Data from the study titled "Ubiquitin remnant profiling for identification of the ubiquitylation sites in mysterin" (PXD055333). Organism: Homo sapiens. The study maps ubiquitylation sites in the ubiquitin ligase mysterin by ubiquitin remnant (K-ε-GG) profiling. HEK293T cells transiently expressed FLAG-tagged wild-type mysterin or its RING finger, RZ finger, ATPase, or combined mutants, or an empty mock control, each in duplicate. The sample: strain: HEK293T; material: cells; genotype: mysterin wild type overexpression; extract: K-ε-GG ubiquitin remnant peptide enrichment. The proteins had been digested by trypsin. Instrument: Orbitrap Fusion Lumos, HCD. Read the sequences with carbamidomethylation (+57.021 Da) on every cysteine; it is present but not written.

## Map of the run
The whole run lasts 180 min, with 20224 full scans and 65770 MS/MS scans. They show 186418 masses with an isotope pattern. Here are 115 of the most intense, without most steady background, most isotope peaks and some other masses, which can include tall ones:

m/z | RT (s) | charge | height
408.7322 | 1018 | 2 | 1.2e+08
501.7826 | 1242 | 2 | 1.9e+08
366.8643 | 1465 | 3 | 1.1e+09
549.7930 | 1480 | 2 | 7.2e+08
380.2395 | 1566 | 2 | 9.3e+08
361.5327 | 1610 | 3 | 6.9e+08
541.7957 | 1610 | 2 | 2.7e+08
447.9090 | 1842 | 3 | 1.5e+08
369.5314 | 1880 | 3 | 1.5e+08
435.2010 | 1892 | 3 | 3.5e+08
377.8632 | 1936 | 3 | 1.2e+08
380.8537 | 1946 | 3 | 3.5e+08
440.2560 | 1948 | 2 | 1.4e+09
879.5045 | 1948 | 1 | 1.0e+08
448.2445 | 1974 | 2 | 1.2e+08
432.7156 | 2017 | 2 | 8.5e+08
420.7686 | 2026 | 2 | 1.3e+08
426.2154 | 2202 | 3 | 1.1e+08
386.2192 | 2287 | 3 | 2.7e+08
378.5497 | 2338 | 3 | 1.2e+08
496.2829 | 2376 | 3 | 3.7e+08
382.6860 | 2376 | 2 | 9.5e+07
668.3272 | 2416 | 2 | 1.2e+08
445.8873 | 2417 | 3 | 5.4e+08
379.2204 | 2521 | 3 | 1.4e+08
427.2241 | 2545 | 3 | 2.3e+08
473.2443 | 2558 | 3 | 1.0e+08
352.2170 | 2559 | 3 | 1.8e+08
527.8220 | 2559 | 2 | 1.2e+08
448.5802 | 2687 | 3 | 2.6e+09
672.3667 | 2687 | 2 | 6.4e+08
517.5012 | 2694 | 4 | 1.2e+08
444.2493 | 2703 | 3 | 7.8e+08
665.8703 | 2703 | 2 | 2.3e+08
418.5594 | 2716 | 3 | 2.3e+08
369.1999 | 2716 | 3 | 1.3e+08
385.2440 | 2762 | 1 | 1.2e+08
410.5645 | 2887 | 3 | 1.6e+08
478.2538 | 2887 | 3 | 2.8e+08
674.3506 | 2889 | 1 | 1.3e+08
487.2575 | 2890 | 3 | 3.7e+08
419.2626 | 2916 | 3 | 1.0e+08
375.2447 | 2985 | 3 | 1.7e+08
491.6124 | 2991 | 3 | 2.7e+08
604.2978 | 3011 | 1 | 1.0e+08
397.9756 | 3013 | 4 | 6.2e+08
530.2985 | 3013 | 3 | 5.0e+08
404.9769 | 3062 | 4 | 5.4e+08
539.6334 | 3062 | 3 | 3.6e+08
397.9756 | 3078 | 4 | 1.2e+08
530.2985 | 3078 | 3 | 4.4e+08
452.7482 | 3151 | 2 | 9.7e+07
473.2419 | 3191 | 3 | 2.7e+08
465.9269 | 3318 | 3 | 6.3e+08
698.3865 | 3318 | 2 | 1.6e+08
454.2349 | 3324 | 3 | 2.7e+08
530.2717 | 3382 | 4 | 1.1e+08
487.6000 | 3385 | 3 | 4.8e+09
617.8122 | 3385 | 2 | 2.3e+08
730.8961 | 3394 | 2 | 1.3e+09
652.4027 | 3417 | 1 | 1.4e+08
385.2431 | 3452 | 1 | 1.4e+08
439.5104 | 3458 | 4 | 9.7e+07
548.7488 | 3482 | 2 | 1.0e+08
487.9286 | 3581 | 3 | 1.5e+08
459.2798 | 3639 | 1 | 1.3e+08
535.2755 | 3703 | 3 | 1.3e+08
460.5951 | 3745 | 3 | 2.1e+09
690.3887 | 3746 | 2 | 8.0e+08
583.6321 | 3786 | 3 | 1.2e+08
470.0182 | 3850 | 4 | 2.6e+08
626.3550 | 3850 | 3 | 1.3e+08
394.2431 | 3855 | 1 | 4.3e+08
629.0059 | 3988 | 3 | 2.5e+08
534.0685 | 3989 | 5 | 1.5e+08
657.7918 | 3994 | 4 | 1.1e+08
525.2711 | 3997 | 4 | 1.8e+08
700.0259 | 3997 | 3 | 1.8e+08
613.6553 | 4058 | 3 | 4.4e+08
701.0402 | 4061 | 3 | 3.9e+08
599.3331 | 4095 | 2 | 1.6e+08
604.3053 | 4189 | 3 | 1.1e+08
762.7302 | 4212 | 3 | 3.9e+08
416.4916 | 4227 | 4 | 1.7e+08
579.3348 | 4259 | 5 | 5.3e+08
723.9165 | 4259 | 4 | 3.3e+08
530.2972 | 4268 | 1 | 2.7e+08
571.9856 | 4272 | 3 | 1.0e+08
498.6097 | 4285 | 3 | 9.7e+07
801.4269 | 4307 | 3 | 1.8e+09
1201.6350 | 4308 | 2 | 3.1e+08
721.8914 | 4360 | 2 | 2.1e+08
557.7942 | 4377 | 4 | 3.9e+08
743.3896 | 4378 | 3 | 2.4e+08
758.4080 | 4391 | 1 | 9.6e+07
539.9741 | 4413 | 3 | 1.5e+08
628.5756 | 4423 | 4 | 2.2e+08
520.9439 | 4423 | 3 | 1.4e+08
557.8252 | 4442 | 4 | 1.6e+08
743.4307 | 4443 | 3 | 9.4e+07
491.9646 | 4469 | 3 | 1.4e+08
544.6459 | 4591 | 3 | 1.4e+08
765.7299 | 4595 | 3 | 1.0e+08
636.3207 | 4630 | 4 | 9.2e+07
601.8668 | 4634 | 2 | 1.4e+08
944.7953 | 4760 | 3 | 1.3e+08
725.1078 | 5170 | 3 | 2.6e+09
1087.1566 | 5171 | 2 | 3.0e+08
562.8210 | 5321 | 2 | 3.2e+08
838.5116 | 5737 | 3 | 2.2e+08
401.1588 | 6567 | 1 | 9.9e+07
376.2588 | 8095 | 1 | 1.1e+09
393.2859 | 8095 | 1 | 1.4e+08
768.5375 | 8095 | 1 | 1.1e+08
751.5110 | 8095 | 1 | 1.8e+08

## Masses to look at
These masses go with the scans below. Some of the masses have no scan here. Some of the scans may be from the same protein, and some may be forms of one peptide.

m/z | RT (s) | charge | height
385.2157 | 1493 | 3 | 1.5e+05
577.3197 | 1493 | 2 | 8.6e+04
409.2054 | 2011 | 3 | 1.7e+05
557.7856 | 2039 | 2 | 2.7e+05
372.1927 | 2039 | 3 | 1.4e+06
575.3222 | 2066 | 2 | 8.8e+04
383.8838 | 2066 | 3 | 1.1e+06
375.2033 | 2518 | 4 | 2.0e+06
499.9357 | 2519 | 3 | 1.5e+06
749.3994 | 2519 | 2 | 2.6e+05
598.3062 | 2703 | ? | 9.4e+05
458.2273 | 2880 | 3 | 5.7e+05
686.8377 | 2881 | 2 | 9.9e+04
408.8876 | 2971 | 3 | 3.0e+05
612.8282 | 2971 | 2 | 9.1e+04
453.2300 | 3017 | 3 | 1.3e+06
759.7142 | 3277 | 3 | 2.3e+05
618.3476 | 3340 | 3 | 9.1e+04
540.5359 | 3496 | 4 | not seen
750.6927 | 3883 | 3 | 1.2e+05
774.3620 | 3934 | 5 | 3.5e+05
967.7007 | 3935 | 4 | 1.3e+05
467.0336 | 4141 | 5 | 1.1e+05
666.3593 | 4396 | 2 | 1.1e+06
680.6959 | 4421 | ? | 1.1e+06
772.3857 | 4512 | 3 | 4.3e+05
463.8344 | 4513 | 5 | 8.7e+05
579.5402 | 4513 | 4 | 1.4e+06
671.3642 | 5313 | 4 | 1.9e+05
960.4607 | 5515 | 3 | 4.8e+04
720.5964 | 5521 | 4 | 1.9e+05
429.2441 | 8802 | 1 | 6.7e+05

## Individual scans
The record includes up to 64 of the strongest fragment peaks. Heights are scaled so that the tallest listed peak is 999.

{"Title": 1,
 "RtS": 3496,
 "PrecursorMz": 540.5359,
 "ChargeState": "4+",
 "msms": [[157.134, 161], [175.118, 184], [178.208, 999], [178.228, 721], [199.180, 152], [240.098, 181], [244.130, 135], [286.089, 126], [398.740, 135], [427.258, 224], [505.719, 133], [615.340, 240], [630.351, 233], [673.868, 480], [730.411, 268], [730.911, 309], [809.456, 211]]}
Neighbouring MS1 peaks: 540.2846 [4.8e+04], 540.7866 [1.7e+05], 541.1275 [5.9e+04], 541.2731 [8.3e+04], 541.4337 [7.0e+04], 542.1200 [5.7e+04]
Ranked matches:
1. QQTDNLLK[+114.0429]SHASGTYLIR: 60%
2. something else: 40%
Marked peaks:
mz,ion
175.118,y1
240.098,b2-17
673.868,y11^2+
730.411,y12^2+
730.911,y12^2+ isotope
809.456,y7

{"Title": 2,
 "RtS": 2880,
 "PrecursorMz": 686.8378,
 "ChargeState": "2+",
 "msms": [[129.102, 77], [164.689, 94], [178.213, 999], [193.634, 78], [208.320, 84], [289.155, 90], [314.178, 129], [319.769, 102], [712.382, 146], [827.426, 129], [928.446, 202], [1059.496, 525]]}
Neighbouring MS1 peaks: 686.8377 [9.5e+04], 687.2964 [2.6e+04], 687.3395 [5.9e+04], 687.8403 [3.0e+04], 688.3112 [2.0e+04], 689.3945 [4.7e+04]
Ranked matches:
1. AK[+114.0429]MTDFDRFK: 90%
Marked peaks:
mz,ion
129.102,y1-18
314.178,b2
712.382,y5
928.446,y7
1059.496,y8

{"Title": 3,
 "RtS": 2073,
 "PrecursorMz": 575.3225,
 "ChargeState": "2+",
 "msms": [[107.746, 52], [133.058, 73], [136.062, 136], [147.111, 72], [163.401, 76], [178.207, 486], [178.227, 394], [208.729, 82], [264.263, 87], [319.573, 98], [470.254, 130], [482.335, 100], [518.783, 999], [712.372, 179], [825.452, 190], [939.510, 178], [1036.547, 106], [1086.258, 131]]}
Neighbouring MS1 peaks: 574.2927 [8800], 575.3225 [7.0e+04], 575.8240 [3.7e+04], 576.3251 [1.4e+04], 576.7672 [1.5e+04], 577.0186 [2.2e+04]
Ranked matches:
1. LPNLGK[+114.0429]HEK: 90%
2. LPNLGKHEK[+114.0429]: 5%
Too few site-determining ions to place the modification firmly.
Marked peaks (first sequence):
mz,ion
147.111,y1
470.254,y7^2+
518.783,y8^2+
712.372,y5
825.452,y6
939.510,y7
1036.547,y8

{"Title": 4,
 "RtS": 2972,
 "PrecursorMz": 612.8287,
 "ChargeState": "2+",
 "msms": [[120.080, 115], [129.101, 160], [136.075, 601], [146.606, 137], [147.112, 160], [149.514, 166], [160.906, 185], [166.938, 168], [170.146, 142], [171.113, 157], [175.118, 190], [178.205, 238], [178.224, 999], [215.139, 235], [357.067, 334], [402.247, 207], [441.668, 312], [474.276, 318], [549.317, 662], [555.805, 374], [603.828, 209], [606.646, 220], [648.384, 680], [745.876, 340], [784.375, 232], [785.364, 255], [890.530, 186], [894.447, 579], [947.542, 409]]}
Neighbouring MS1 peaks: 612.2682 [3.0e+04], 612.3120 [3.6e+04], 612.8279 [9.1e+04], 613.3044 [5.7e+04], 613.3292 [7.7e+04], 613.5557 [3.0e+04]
Ranked matches:
1. GGYGK[+114.0429]VFQVR: 99%
Marked peaks:
mz,ion
120.080,imm F
136.075,imm Y
175.118,y1
402.247,y3
474.276,y7^2+
549.317,y4
555.805,y8^2+
603.828,precursor-18^2+
648.384,y5
890.530,y6
947.542,y7

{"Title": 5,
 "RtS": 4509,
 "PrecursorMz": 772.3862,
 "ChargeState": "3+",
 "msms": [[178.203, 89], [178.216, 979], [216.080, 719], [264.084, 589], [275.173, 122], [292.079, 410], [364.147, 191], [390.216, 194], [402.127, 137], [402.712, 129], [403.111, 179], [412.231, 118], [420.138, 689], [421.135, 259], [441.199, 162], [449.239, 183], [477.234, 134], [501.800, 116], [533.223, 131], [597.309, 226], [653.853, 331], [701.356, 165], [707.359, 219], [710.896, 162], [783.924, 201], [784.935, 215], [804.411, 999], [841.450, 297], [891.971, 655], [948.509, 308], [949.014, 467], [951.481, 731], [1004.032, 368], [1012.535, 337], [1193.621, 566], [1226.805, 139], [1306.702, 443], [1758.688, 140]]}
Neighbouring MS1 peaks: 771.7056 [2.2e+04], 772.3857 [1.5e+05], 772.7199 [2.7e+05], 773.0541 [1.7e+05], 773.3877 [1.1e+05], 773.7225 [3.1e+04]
Ranked matches:
1. CMQLTDFILK[+114.0429]FPHSAHQK: 99%
Marked peaks:
mz,ion
264.084,a2
275.173,y2
292.079,b2
390.216,internal-K[+114.0429]F
402.127,b3-18
402.712,y7^2+
403.111,b3-17
412.231,y3
420.138,b3
477.234,internal-LTDF
533.223,b4
597.309,y9^2+
653.853,y10^2+
707.359,y6
783.924,y12^2+
804.411,y7
841.450,y13^2+
891.971,y14^2+
948.509,y15^2+
949.014,y15^2+ isotope
951.481,y8
1004.032,y16-17^2+
1012.535,y16^2+
1193.621,y9
1306.702,y10

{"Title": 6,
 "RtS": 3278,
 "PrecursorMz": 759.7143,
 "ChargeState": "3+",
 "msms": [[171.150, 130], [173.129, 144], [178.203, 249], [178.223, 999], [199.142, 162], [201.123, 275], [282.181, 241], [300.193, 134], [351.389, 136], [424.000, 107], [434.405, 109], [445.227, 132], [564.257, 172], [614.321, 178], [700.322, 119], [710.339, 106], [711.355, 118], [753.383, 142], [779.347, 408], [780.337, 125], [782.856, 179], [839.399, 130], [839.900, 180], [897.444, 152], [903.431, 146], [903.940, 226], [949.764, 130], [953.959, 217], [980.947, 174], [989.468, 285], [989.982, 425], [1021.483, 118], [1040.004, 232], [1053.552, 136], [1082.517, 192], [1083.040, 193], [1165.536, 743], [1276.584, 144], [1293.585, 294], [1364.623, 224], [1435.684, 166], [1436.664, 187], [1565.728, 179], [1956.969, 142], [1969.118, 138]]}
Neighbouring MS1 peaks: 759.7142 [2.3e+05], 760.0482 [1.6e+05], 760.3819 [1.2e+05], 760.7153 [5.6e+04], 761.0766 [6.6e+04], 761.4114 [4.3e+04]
Ranked matches:
1. ISVATGALEAAQGSK[+114.0429]SQCQTR: 99%
Marked peaks:
mz,ion
173.129,a2
201.123,b2
282.181,b3-18
300.193,b3
564.257,y4
779.347,y6
782.856,y13^2+
839.399,y14^2+
839.900,y14^2+ isotope
903.431,y16^2+
903.940,y16^2+ isotope
953.959,y17^2+
980.947,y18-17^2+
989.468,y18^2+
1021.483,y7
1082.517,y20^2+
1165.536,y9
1276.584,y10-17
1293.585,y10
1364.623,y11
1435.684,y12

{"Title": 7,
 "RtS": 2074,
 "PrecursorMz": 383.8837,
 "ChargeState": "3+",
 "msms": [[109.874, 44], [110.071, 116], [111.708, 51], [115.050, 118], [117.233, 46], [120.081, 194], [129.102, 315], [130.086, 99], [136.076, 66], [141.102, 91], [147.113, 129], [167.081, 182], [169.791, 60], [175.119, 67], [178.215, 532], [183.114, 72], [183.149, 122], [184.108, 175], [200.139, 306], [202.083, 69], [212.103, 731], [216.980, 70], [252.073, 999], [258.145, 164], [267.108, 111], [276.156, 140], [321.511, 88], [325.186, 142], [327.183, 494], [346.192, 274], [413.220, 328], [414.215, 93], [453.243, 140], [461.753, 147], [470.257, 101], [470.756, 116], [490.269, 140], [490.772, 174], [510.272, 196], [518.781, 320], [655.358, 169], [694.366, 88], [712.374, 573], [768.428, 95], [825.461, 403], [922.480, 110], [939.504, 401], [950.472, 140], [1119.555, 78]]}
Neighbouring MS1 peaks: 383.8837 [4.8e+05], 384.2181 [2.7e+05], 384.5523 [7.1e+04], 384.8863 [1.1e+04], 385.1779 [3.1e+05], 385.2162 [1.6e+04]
Same neutral mass as scan 3, in a different charge state and at about the same time. Shared peaks include scan 3's y1, y5, y6, y7, y7^2+ and y8^2+.
Ranked matches:
1. LPNLGK[+114.0429]HEK: 99%
Marked peaks:
mz,ion
110.071,imm H
129.102,y1-18
130.086,y1-17
147.113,y1
183.149,a2
258.145,y2-18
276.156,y2
325.186,b3
346.192,y8^3+
413.220,y3
470.257,y7^2+
470.756,y7^2+ isotope
510.272,y8-17^2+
518.781,y8^2+
655.358,y4
694.366,y5-18
712.374,y5
825.461,y6
922.480,y7-17
939.504,y7

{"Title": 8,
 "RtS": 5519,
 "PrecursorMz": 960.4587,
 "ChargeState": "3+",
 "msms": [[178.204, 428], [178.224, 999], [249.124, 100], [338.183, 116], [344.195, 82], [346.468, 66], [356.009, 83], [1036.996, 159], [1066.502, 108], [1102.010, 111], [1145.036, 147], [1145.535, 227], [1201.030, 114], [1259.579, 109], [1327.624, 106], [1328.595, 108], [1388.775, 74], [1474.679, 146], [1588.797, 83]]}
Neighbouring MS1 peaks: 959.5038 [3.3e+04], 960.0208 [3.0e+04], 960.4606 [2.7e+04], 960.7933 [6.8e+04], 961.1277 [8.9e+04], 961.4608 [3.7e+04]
Ranked matches:
1. FTLTQSEADADILFNFSHFK[+114.0429]DYR: 90%
Marked peaks:
mz,ion
249.124,b2
338.183,y2
344.195,b3-18
1036.996,y16^2+
1066.502,y7
1145.036,y18^2+
1145.535,y18^2+ isotope
1259.579,y20^2+
1327.624,y9
1474.679,y10

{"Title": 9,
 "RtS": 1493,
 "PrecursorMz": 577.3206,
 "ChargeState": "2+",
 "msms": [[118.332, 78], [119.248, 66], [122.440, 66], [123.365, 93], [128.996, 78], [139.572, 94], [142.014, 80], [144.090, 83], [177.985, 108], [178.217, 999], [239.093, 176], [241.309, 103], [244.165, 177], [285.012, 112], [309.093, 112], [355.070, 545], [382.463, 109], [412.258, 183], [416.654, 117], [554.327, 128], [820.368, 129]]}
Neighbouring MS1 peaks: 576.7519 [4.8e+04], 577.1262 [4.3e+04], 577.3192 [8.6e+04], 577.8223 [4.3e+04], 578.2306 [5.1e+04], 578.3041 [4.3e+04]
Ranked matches:
1. ATGQK[+114.0429]AAPAPK: 90%
Marked peaks:
mz,ion
244.165,y2
412.258,y4
554.327,y6

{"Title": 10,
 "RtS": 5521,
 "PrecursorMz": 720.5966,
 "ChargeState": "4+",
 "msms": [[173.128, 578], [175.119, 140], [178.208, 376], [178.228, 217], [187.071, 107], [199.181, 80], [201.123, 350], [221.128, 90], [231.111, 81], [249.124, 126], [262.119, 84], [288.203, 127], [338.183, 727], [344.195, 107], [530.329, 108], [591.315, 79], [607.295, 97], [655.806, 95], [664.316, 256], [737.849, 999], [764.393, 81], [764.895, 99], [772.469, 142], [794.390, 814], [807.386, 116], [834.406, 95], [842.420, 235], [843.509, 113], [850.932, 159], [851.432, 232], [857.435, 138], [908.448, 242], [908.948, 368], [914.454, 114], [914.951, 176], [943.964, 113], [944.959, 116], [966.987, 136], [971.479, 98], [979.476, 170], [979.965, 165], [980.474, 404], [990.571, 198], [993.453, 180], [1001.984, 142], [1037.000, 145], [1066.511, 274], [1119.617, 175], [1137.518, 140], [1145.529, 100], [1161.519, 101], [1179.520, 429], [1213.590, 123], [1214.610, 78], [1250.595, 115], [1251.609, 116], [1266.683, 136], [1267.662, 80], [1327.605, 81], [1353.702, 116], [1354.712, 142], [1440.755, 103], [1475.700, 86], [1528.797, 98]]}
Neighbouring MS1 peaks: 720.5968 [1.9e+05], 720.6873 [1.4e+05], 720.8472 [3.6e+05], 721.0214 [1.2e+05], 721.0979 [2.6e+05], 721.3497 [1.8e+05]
The same neutral mass as scan 8, at another charge and at about the same time. The peaks in common include scan 8's b2, y2, y7, y9 and y16^2+.
Ranked matches:
1. FTLTQSEADADILFNFSHFK[+114.0429]DYR: 99%
Marked peaks:
mz,ion
175.119,y1
187.071,internal-AD
221.128,a2
231.111,b2-18
249.124,b2
262.119,internal-FN
338.183,y2
344.195,b3-18
591.315,b5
607.295,y8^2+
655.806,y9-17^2+
664.316,y9^2+
737.849,y10^2+
794.390,y11^2+
807.386,b7
842.420,y5
850.932,y12^2+
851.432,y12^2+ isotope
908.448,y13^2+
908.948,y13^2+ isotope
943.964,y14^2+
979.476,y6
993.453,b9
1037.000,y16^2+
1066.511,y7
1161.519,b11-18
1179.520,b11
1213.590,y8
1250.595,y20-18^2+
1327.605,y9

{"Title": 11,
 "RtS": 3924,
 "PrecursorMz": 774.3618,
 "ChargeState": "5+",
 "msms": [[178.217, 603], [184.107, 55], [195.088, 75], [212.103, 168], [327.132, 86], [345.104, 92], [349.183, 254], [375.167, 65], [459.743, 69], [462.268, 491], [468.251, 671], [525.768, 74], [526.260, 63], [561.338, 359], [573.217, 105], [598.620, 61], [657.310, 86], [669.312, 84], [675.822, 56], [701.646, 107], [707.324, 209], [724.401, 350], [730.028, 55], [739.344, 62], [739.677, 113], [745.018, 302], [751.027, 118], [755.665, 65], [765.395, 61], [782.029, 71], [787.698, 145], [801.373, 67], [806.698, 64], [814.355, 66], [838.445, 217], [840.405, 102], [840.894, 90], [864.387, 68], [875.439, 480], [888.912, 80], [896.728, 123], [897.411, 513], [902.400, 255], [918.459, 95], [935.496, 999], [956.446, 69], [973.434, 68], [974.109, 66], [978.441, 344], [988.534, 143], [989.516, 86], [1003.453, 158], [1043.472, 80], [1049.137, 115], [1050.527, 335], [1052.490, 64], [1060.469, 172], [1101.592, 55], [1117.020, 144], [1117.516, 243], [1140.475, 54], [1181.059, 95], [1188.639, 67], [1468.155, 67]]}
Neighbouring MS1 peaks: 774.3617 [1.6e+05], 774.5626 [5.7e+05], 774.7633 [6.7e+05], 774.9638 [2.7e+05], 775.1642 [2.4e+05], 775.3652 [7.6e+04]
Ranked matches:
1. HGGYK[+114.0429]PSDEHKTDLNPDNLQGGDDLDPNYVLSSR: 70%
2. HGGYKPSDEHK[+114.0429]TDLNPDNLQGGDDLDPNYVLSSR: 25%
Too few site-determining ions to place the modification firmly.
Marked peaks (first sequence):
mz,ion
184.107,internal-NP-28
195.088,b2
212.103,internal-NP
327.132,internal-NPD
345.104,internal-GGDD
349.183,y3
375.167,internal-PNY
459.743,y8-17^2+
462.268,y4
468.251,y8^2+
525.768,y9^2+
561.338,y5
598.620,b15^3+
657.310,b5
669.312,b17^3+
675.822,b11^2+
707.324,b18^3+
724.401,y6
745.018,b19^3+
787.698,b20^3+
806.698,b21^3+
838.445,y7
840.405,b14^2+
888.912,b15-17^2+
897.411,b15^2+
902.400,b24^3+
918.459,y8-17
935.496,y8
978.441,b26^3+
1003.453,b17^2+
1050.527,y9
1060.469,b18^2+
1117.020,b19^2+
1117.516,b19^2+ isotope
1181.059,b20^2+

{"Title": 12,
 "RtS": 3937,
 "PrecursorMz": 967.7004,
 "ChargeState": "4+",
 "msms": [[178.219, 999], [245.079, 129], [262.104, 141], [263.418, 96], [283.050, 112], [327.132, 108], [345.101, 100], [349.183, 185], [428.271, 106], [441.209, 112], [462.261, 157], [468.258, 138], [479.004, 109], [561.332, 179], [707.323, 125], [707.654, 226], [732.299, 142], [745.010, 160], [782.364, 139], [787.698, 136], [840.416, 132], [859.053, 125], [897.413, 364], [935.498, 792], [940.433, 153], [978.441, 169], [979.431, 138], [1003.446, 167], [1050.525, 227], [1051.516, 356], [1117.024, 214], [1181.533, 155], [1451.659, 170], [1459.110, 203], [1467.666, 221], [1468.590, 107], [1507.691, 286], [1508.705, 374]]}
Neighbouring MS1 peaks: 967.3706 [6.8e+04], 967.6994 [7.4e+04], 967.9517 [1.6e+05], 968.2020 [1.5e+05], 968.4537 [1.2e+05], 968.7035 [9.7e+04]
Ranked matches:
1. HGGYKPSDEHK[+114.0429]TDLNPDNLQGGDDLDPNYVLSSR: 50%
2. HGGYK[+114.0429]PSDEHKTDLNPDNLQGGDDLDPNYVLSSR: 35%
Too few site-determining ions to place the modification firmly.
Marked peaks (first sequence):
mz,ion
245.079,internal-DE
327.132,internal-NPD
345.101,internal-GGDD
349.183,y3
462.261,y4
468.258,y8^2+
561.332,y5
707.323,b18^3+
707.654,b18^3+ isotope
745.010,b19^3+
787.698,b20^3+
897.413,b15^2+
935.498,y8
978.441,b26^3+
1003.446,b17^2+
1050.525,y9
1117.024,b19^2+
1451.659,b12
1507.691,y14
1508.705,y14 isotope

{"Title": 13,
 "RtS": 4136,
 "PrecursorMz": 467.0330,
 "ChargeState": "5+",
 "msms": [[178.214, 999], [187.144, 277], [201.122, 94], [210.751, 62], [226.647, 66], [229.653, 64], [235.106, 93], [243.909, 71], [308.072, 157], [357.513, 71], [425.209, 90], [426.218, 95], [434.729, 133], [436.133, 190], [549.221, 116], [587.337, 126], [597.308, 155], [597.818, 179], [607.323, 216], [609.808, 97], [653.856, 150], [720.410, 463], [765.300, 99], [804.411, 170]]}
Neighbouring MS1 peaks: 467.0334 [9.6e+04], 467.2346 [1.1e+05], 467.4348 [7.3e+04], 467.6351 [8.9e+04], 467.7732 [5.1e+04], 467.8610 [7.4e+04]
Compared with scan 5, this peptide measures about 15.99 Da heavier. The peaks in common include that scan's y7, y9^2+ and y10^2+. Moved by the same mass: that scan's b2 to 308.072, b3 to 436.133, b4 to 549.221.
Ranked matches:
1. CM[+15.9949]QLTDFILK[+114.0429]FPHSAHQK: 90%
Marked peaks:
mz,ion
308.072,b2
436.133,b3
549.221,b4
597.308,y9^2+
653.856,y10^2+
765.300,b6
804.411,y7

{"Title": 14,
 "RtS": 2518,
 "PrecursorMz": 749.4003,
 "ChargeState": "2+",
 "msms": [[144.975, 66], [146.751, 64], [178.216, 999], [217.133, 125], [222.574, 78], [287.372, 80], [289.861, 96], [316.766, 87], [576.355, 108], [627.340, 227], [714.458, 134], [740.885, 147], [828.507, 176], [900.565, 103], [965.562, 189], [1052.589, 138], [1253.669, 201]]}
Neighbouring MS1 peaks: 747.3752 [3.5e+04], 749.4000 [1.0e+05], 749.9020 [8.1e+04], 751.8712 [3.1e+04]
Ranked matches:
1. PFSNSHNALK[+114.0429]LR: 90%
Marked peaks:
mz,ion
217.133,a2
627.340,y10^2+
714.458,y5
740.885,precursor-17^2+
828.507,y6
965.562,y7
1052.589,y8
1253.669,y10

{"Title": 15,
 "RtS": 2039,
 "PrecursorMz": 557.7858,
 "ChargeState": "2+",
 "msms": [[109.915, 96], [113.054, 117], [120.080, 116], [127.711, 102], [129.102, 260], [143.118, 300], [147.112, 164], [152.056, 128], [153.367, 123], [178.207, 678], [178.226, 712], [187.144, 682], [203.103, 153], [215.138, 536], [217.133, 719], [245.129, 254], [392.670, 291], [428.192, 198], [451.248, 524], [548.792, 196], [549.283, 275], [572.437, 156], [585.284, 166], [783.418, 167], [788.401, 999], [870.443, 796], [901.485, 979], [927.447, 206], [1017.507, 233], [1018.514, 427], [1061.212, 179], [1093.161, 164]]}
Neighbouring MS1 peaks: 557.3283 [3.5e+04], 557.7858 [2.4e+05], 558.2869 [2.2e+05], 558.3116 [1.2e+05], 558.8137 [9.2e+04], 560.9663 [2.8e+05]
Ranked matches:
1. PFSNSHNALK: 99%
Marked peaks:
mz,ion
120.080,imm F
129.102,y1-18
147.112,y1
217.133,a2
245.129,b2
392.670,b7^2+
428.192,b8^2+
549.283,precursor-17^2+
783.418,y7
870.443,y8
1017.507,y9

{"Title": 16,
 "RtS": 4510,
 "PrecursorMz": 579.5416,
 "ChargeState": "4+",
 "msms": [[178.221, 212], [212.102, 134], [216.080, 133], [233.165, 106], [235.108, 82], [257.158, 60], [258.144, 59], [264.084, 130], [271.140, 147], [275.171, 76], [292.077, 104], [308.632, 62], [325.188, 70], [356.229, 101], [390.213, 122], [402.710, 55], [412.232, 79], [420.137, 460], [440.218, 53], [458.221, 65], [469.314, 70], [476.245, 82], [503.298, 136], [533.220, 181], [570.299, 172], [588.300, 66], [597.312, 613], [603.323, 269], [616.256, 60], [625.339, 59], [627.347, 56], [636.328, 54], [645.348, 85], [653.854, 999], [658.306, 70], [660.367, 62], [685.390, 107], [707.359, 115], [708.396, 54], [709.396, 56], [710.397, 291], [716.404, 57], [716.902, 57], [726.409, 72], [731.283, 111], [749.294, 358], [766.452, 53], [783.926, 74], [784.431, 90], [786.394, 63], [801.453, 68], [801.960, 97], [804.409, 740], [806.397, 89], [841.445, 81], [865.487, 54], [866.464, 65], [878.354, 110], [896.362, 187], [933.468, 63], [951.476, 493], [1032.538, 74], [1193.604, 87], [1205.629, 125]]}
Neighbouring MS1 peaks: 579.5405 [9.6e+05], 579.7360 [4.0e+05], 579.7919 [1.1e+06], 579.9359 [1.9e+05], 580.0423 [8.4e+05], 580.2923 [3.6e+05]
Same neutral mass as scan 5, in a different charge state and at about the same time. Recurring here: scan 5's y6, y7, y7^2+, y8, y9^2+, y10^2+, y12^2+ and y13^2+.
Ranked matches:
1. CMQLTDFILK[+114.0429]FPHSAHQK: 99%
Marked peaks:
mz,ion
257.158,y2-18
258.144,y2-17
264.084,a2
275.171,y2
292.077,b2
356.229,internal-LK[+114.0429]
390.213,internal-K[+114.0429]F
402.710,y7^2+
412.232,y3
420.137,b3
458.221,internal-QLTD
469.314,internal-ILK[+114.0429]
476.245,y8^2+
503.298,internal-LK[+114.0429]F
533.220,b4
570.299,y5
597.312,y9^2+
616.256,b5-18
653.854,y10^2+
658.306,internal-PHSAHQ
707.359,y6
710.397,y11^2+
731.283,b6-18
749.294,b6
783.926,y12^2+
784.431,y12^2+ isotope
786.394,y7-18
804.409,y7
841.445,y13^2+
878.354,b7-18
896.362,b7
933.468,y8-18
951.476,y8

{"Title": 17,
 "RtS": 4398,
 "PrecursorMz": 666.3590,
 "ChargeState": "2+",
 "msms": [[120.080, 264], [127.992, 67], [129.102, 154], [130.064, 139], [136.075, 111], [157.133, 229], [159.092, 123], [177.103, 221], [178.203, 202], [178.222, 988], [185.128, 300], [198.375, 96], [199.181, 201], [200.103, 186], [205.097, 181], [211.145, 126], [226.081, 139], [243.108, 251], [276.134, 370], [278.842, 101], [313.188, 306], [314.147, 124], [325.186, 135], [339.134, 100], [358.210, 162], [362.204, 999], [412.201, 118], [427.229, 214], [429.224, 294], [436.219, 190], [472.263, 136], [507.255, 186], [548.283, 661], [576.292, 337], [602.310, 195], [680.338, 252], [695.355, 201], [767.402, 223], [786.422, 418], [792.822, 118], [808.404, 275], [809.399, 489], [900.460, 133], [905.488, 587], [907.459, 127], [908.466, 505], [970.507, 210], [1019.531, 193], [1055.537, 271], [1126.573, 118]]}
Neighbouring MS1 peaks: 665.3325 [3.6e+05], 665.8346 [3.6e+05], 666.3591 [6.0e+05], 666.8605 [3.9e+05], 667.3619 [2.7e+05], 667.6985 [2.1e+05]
Ranked matches:
1. LAQNPLFWK[+114.0429]T: 99%
Marked peaks:
mz,ion
120.080,imm F
157.133,a2
159.092,imm W
185.128,b2
313.188,b3
314.147,internal-AQN
325.186,internal-NPL
358.210,internal-PLF
362.204,y2
427.229,b4
507.255,b5-17
548.283,y3
576.292,internal-FWK[+114.0429]
695.355,y4
767.402,b7-17
905.488,y6
970.507,b8
1019.531,y7

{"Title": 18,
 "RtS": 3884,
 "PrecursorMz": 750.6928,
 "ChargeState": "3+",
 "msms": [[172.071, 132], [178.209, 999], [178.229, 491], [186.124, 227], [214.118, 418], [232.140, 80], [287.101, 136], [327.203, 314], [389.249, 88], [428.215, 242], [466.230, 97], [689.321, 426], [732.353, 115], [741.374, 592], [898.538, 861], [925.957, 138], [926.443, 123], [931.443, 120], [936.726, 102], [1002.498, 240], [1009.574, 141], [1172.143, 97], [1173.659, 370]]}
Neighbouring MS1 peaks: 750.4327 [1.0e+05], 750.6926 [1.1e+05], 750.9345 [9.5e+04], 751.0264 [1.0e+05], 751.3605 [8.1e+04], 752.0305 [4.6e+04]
Ranked matches:
1. NGDLDEVKDYVAK[+114.0429]GEDVNR: 90%
Marked peaks:
mz,ion
172.071,b2
287.101,b3
466.230,y7^2+
689.321,y6
925.957,y15^2+
931.443,y7
1002.498,y8

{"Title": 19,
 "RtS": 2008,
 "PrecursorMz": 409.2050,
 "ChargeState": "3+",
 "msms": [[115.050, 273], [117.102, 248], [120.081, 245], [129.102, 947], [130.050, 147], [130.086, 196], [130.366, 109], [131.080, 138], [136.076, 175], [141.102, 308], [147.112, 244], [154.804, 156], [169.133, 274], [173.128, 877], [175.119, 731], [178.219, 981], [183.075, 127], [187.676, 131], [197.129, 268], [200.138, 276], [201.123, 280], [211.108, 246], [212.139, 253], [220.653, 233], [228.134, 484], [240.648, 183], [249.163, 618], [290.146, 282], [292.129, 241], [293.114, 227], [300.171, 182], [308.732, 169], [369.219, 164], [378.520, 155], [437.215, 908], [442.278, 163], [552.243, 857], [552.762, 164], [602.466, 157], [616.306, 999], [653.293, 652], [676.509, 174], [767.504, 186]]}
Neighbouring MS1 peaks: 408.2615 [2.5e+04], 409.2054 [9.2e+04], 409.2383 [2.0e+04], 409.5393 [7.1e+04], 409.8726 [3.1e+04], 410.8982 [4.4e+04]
Ranked matches:
1. KAK[+114.0429]MTDFDR: 95%
Marked peaks:
mz,ion
120.081,imm F
175.119,y1
200.138,b2
290.146,y2
437.215,y3
442.278,b3
552.243,y4
653.293,y5

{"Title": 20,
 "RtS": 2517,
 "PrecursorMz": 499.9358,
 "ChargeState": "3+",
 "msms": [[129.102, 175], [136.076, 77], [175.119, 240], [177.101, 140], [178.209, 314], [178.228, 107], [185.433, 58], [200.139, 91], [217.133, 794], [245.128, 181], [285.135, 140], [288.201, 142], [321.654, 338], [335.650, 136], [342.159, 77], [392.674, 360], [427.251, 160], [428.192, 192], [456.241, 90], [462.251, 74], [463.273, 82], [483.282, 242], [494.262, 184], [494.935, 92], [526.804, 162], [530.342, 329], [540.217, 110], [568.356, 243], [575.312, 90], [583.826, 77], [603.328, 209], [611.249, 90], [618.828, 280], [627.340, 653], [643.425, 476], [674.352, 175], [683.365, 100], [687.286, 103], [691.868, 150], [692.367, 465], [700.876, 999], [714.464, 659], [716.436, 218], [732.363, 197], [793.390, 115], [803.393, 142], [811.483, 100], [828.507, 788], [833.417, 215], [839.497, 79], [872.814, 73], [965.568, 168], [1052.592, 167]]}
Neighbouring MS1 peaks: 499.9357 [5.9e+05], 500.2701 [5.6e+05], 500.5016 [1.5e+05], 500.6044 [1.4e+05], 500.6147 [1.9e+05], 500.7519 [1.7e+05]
The same neutral mass as scan 14, at another charge and at about the same time. Recurring here: scan 14's y5, y6, y7, y8 and y10^2+.
Ranked matches:
1. PFSNSHNALK[+114.0429]LR: 99%
Marked peaks:
mz,ion
175.119,y1
217.133,a2
245.128,b2
288.201,y2
335.650,b6^2+
392.674,b7^2+
428.192,b8^2+
483.282,y7^2+
494.262,precursor-17^3+
526.804,y8^2+
530.342,y3
575.312,y9-17^2+
583.826,y9^2+
618.828,y10-17^2+
627.340,y10^2+
643.425,y4
691.868,y11-18^2+
692.367,y11-17^2+
700.876,y11^2+
714.464,y5
811.483,y6-17
828.507,y6
965.568,y7
1052.592,y8

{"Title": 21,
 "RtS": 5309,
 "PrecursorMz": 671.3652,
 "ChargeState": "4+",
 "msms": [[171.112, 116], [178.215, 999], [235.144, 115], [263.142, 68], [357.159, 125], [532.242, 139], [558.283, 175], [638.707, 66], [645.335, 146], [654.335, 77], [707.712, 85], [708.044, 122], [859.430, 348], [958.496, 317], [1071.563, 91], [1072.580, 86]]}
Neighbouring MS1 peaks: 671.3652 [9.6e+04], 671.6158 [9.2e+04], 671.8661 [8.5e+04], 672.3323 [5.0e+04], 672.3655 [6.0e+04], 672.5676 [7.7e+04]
Ranked matches:
1. VAYVSFGPHAGK[+114.0429]LVAIVDVIDQNR: 90%
Marked peaks:
mz,ion
171.112,b2
532.242,y4
645.335,y5
859.430,y7
958.496,b9
1071.563,y9

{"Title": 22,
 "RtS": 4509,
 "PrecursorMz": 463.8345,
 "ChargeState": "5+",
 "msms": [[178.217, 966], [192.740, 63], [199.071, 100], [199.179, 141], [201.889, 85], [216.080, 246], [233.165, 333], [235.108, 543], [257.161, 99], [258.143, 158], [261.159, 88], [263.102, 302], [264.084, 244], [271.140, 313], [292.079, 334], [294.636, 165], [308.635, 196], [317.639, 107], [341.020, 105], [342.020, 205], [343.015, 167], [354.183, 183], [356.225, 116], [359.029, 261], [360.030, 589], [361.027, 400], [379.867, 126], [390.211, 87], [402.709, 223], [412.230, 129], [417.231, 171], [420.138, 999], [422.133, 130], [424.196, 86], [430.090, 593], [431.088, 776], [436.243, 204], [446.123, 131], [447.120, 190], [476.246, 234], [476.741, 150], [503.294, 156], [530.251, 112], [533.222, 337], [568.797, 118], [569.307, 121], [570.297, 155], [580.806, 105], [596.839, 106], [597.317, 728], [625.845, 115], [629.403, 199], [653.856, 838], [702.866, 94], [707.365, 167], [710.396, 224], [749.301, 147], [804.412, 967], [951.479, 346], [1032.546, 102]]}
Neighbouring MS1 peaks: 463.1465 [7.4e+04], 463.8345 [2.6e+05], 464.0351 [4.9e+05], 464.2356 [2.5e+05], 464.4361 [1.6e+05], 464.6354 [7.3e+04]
Same neutral mass as scan 5, at another charge and at about the same time. Shared peaks include scan 5's b4, y3, y6, y7, y7^2+, y8, y9^2+ and y10^2+.
Ranked matches:
1. CMQLTDFILK[+114.0429]FPHSAHQK: 99%
Marked peaks:
mz,ion
233.165,internal-FI-28
235.108,internal-DF-28
257.161,y2-18
258.143,y2-17
261.159,internal-FI
263.102,internal-DF
264.084,a2
292.079,b2
354.183,y6^2+
390.211,internal-K[+114.0429]F
402.709,y7^2+
412.230,y3
420.138,b3
424.196,internal-SAHQ
436.243,y10^3+
476.246,y8^2+
530.251,internal-PHSAH
533.222,b4
570.297,y5
597.317,y9^2+
653.856,y10^2+
707.365,y6
710.396,y11^2+
749.301,b6
804.412,y7
951.479,y8

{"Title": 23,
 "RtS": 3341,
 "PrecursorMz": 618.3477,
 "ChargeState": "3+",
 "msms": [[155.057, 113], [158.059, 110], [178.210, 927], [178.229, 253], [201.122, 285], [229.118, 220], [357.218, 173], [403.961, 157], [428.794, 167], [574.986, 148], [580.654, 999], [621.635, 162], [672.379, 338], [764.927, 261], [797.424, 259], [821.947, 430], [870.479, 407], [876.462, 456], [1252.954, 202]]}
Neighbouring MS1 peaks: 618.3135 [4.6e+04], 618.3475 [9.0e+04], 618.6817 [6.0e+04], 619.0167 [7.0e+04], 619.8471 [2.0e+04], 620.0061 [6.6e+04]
Ranked matches:
1. LPNLGKHEK[+114.0429]FSEVLK: 40%
2. LPNLGK[+114.0429]HEKFSEVLK: 25%
3. LPNLGKHEKFSEVLK[+114.0429]: 25%
Too few site-determining ions to place the modification firmly.
Marked peaks (first sequence):
mz,ion
580.654,y14^3+
764.927,y12^2+
797.424,b13^2+
821.947,y13^2+
870.479,y14^2+

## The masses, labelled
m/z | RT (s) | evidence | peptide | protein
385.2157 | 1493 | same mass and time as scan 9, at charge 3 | ATGQK[+114.0429]AAPAPK | RPL14
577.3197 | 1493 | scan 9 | ATGQK[+114.0429]AAPAPK | RPL14
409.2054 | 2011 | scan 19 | KAK[+114.0429]MTDFDR | RPL14
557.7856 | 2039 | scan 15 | PFSNSHNALK | CKB
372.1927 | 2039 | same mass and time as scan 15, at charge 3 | PFSNSHNALK | CKB
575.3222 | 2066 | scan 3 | LPNLGK[+114.0429]HEK (site uncertain) | CKB
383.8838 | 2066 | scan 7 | LPNLGK[+114.0429]HEK | CKB
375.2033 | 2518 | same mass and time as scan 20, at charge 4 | PFSNSHNALK[+114.0429]LR | CKB
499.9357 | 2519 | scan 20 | PFSNSHNALK[+114.0429]LR | CKB
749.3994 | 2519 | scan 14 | PFSNSHNALK[+114.0429]LR | CKB
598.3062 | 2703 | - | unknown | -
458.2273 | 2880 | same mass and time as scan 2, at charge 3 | AK[+114.0429]MTDFDRFK | RPL14
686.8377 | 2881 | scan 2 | AK[+114.0429]MTDFDRFK | RPL14
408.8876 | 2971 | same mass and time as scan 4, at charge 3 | GGYGK[+114.0429]VFQVR | RPS6KB2 (or a close relative)
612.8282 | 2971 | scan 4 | GGYGK[+114.0429]VFQVR | RPS6KB2 (or a close relative)
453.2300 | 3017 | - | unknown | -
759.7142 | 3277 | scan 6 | ISVATGALEAAQGSK[+114.0429]SQCQTR | HCFC1
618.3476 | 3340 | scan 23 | LPNLGKHEK[+114.0429]FSEVLK (site uncertain) | CKB
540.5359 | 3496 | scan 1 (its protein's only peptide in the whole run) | QQTDNLLK[+114.0429]SHASGTYLIR (uncertain) | VAV2, if the peptide is right (rests on one peptide)
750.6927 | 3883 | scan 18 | NGDLDEVKDYVAK[+114.0429]GEDVNR | MTPN
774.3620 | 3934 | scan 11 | HGGYK[+114.0429]PSDEHKTDLNPDNLQGGDDLDPNYVLSSR (site uncertain) | CKB
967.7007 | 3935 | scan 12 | HGGYKPSDEHK[+114.0429]TDLNPDNLQGGDDLDPNYVLSSR (site uncertain) | CKB
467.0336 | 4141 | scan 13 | CM[+15.9949]QLTDFILK[+114.0429]FPHSAHQK | RPL14
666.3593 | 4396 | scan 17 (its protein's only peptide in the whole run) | LAQNPLFWK[+114.0429]T | HIKESHI (rests on one peptide)
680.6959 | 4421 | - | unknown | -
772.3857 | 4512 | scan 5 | CMQLTDFILK[+114.0429]FPHSAHQK | RPL14
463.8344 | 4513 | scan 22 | CMQLTDFILK[+114.0429]FPHSAHQK | RPL14
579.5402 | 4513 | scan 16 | CMQLTDFILK[+114.0429]FPHSAHQK | RPL14
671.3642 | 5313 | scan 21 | VAYVSFGPHAGK[+114.0429]LVAIVDVIDQNR | RPL14
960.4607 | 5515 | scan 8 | FTLTQSEADADILFNFSHFK[+114.0429]DYR | TTLL12
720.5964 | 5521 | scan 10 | FTLTQSEADADILFNFSHFK[+114.0429]DYR | TTLL12
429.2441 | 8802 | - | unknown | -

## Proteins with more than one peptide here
- Scans 2, 5, 9, 13, 16, 19, 21 and 22: 5 peptides of Large ribosomal subunit protein eL14 (RPL14, P50914). These scans cover residues 12-35, 54-71, 101-111 and 183-193 of its 215 residues.
- Scans 3, 7, 11, 12, 14, 15, 20 and 23: 5 peptides of Creatine kinase B-type (CKB, P12277). These scans cover residues 2-13, 97-130 and 299-313 of its 381 residues.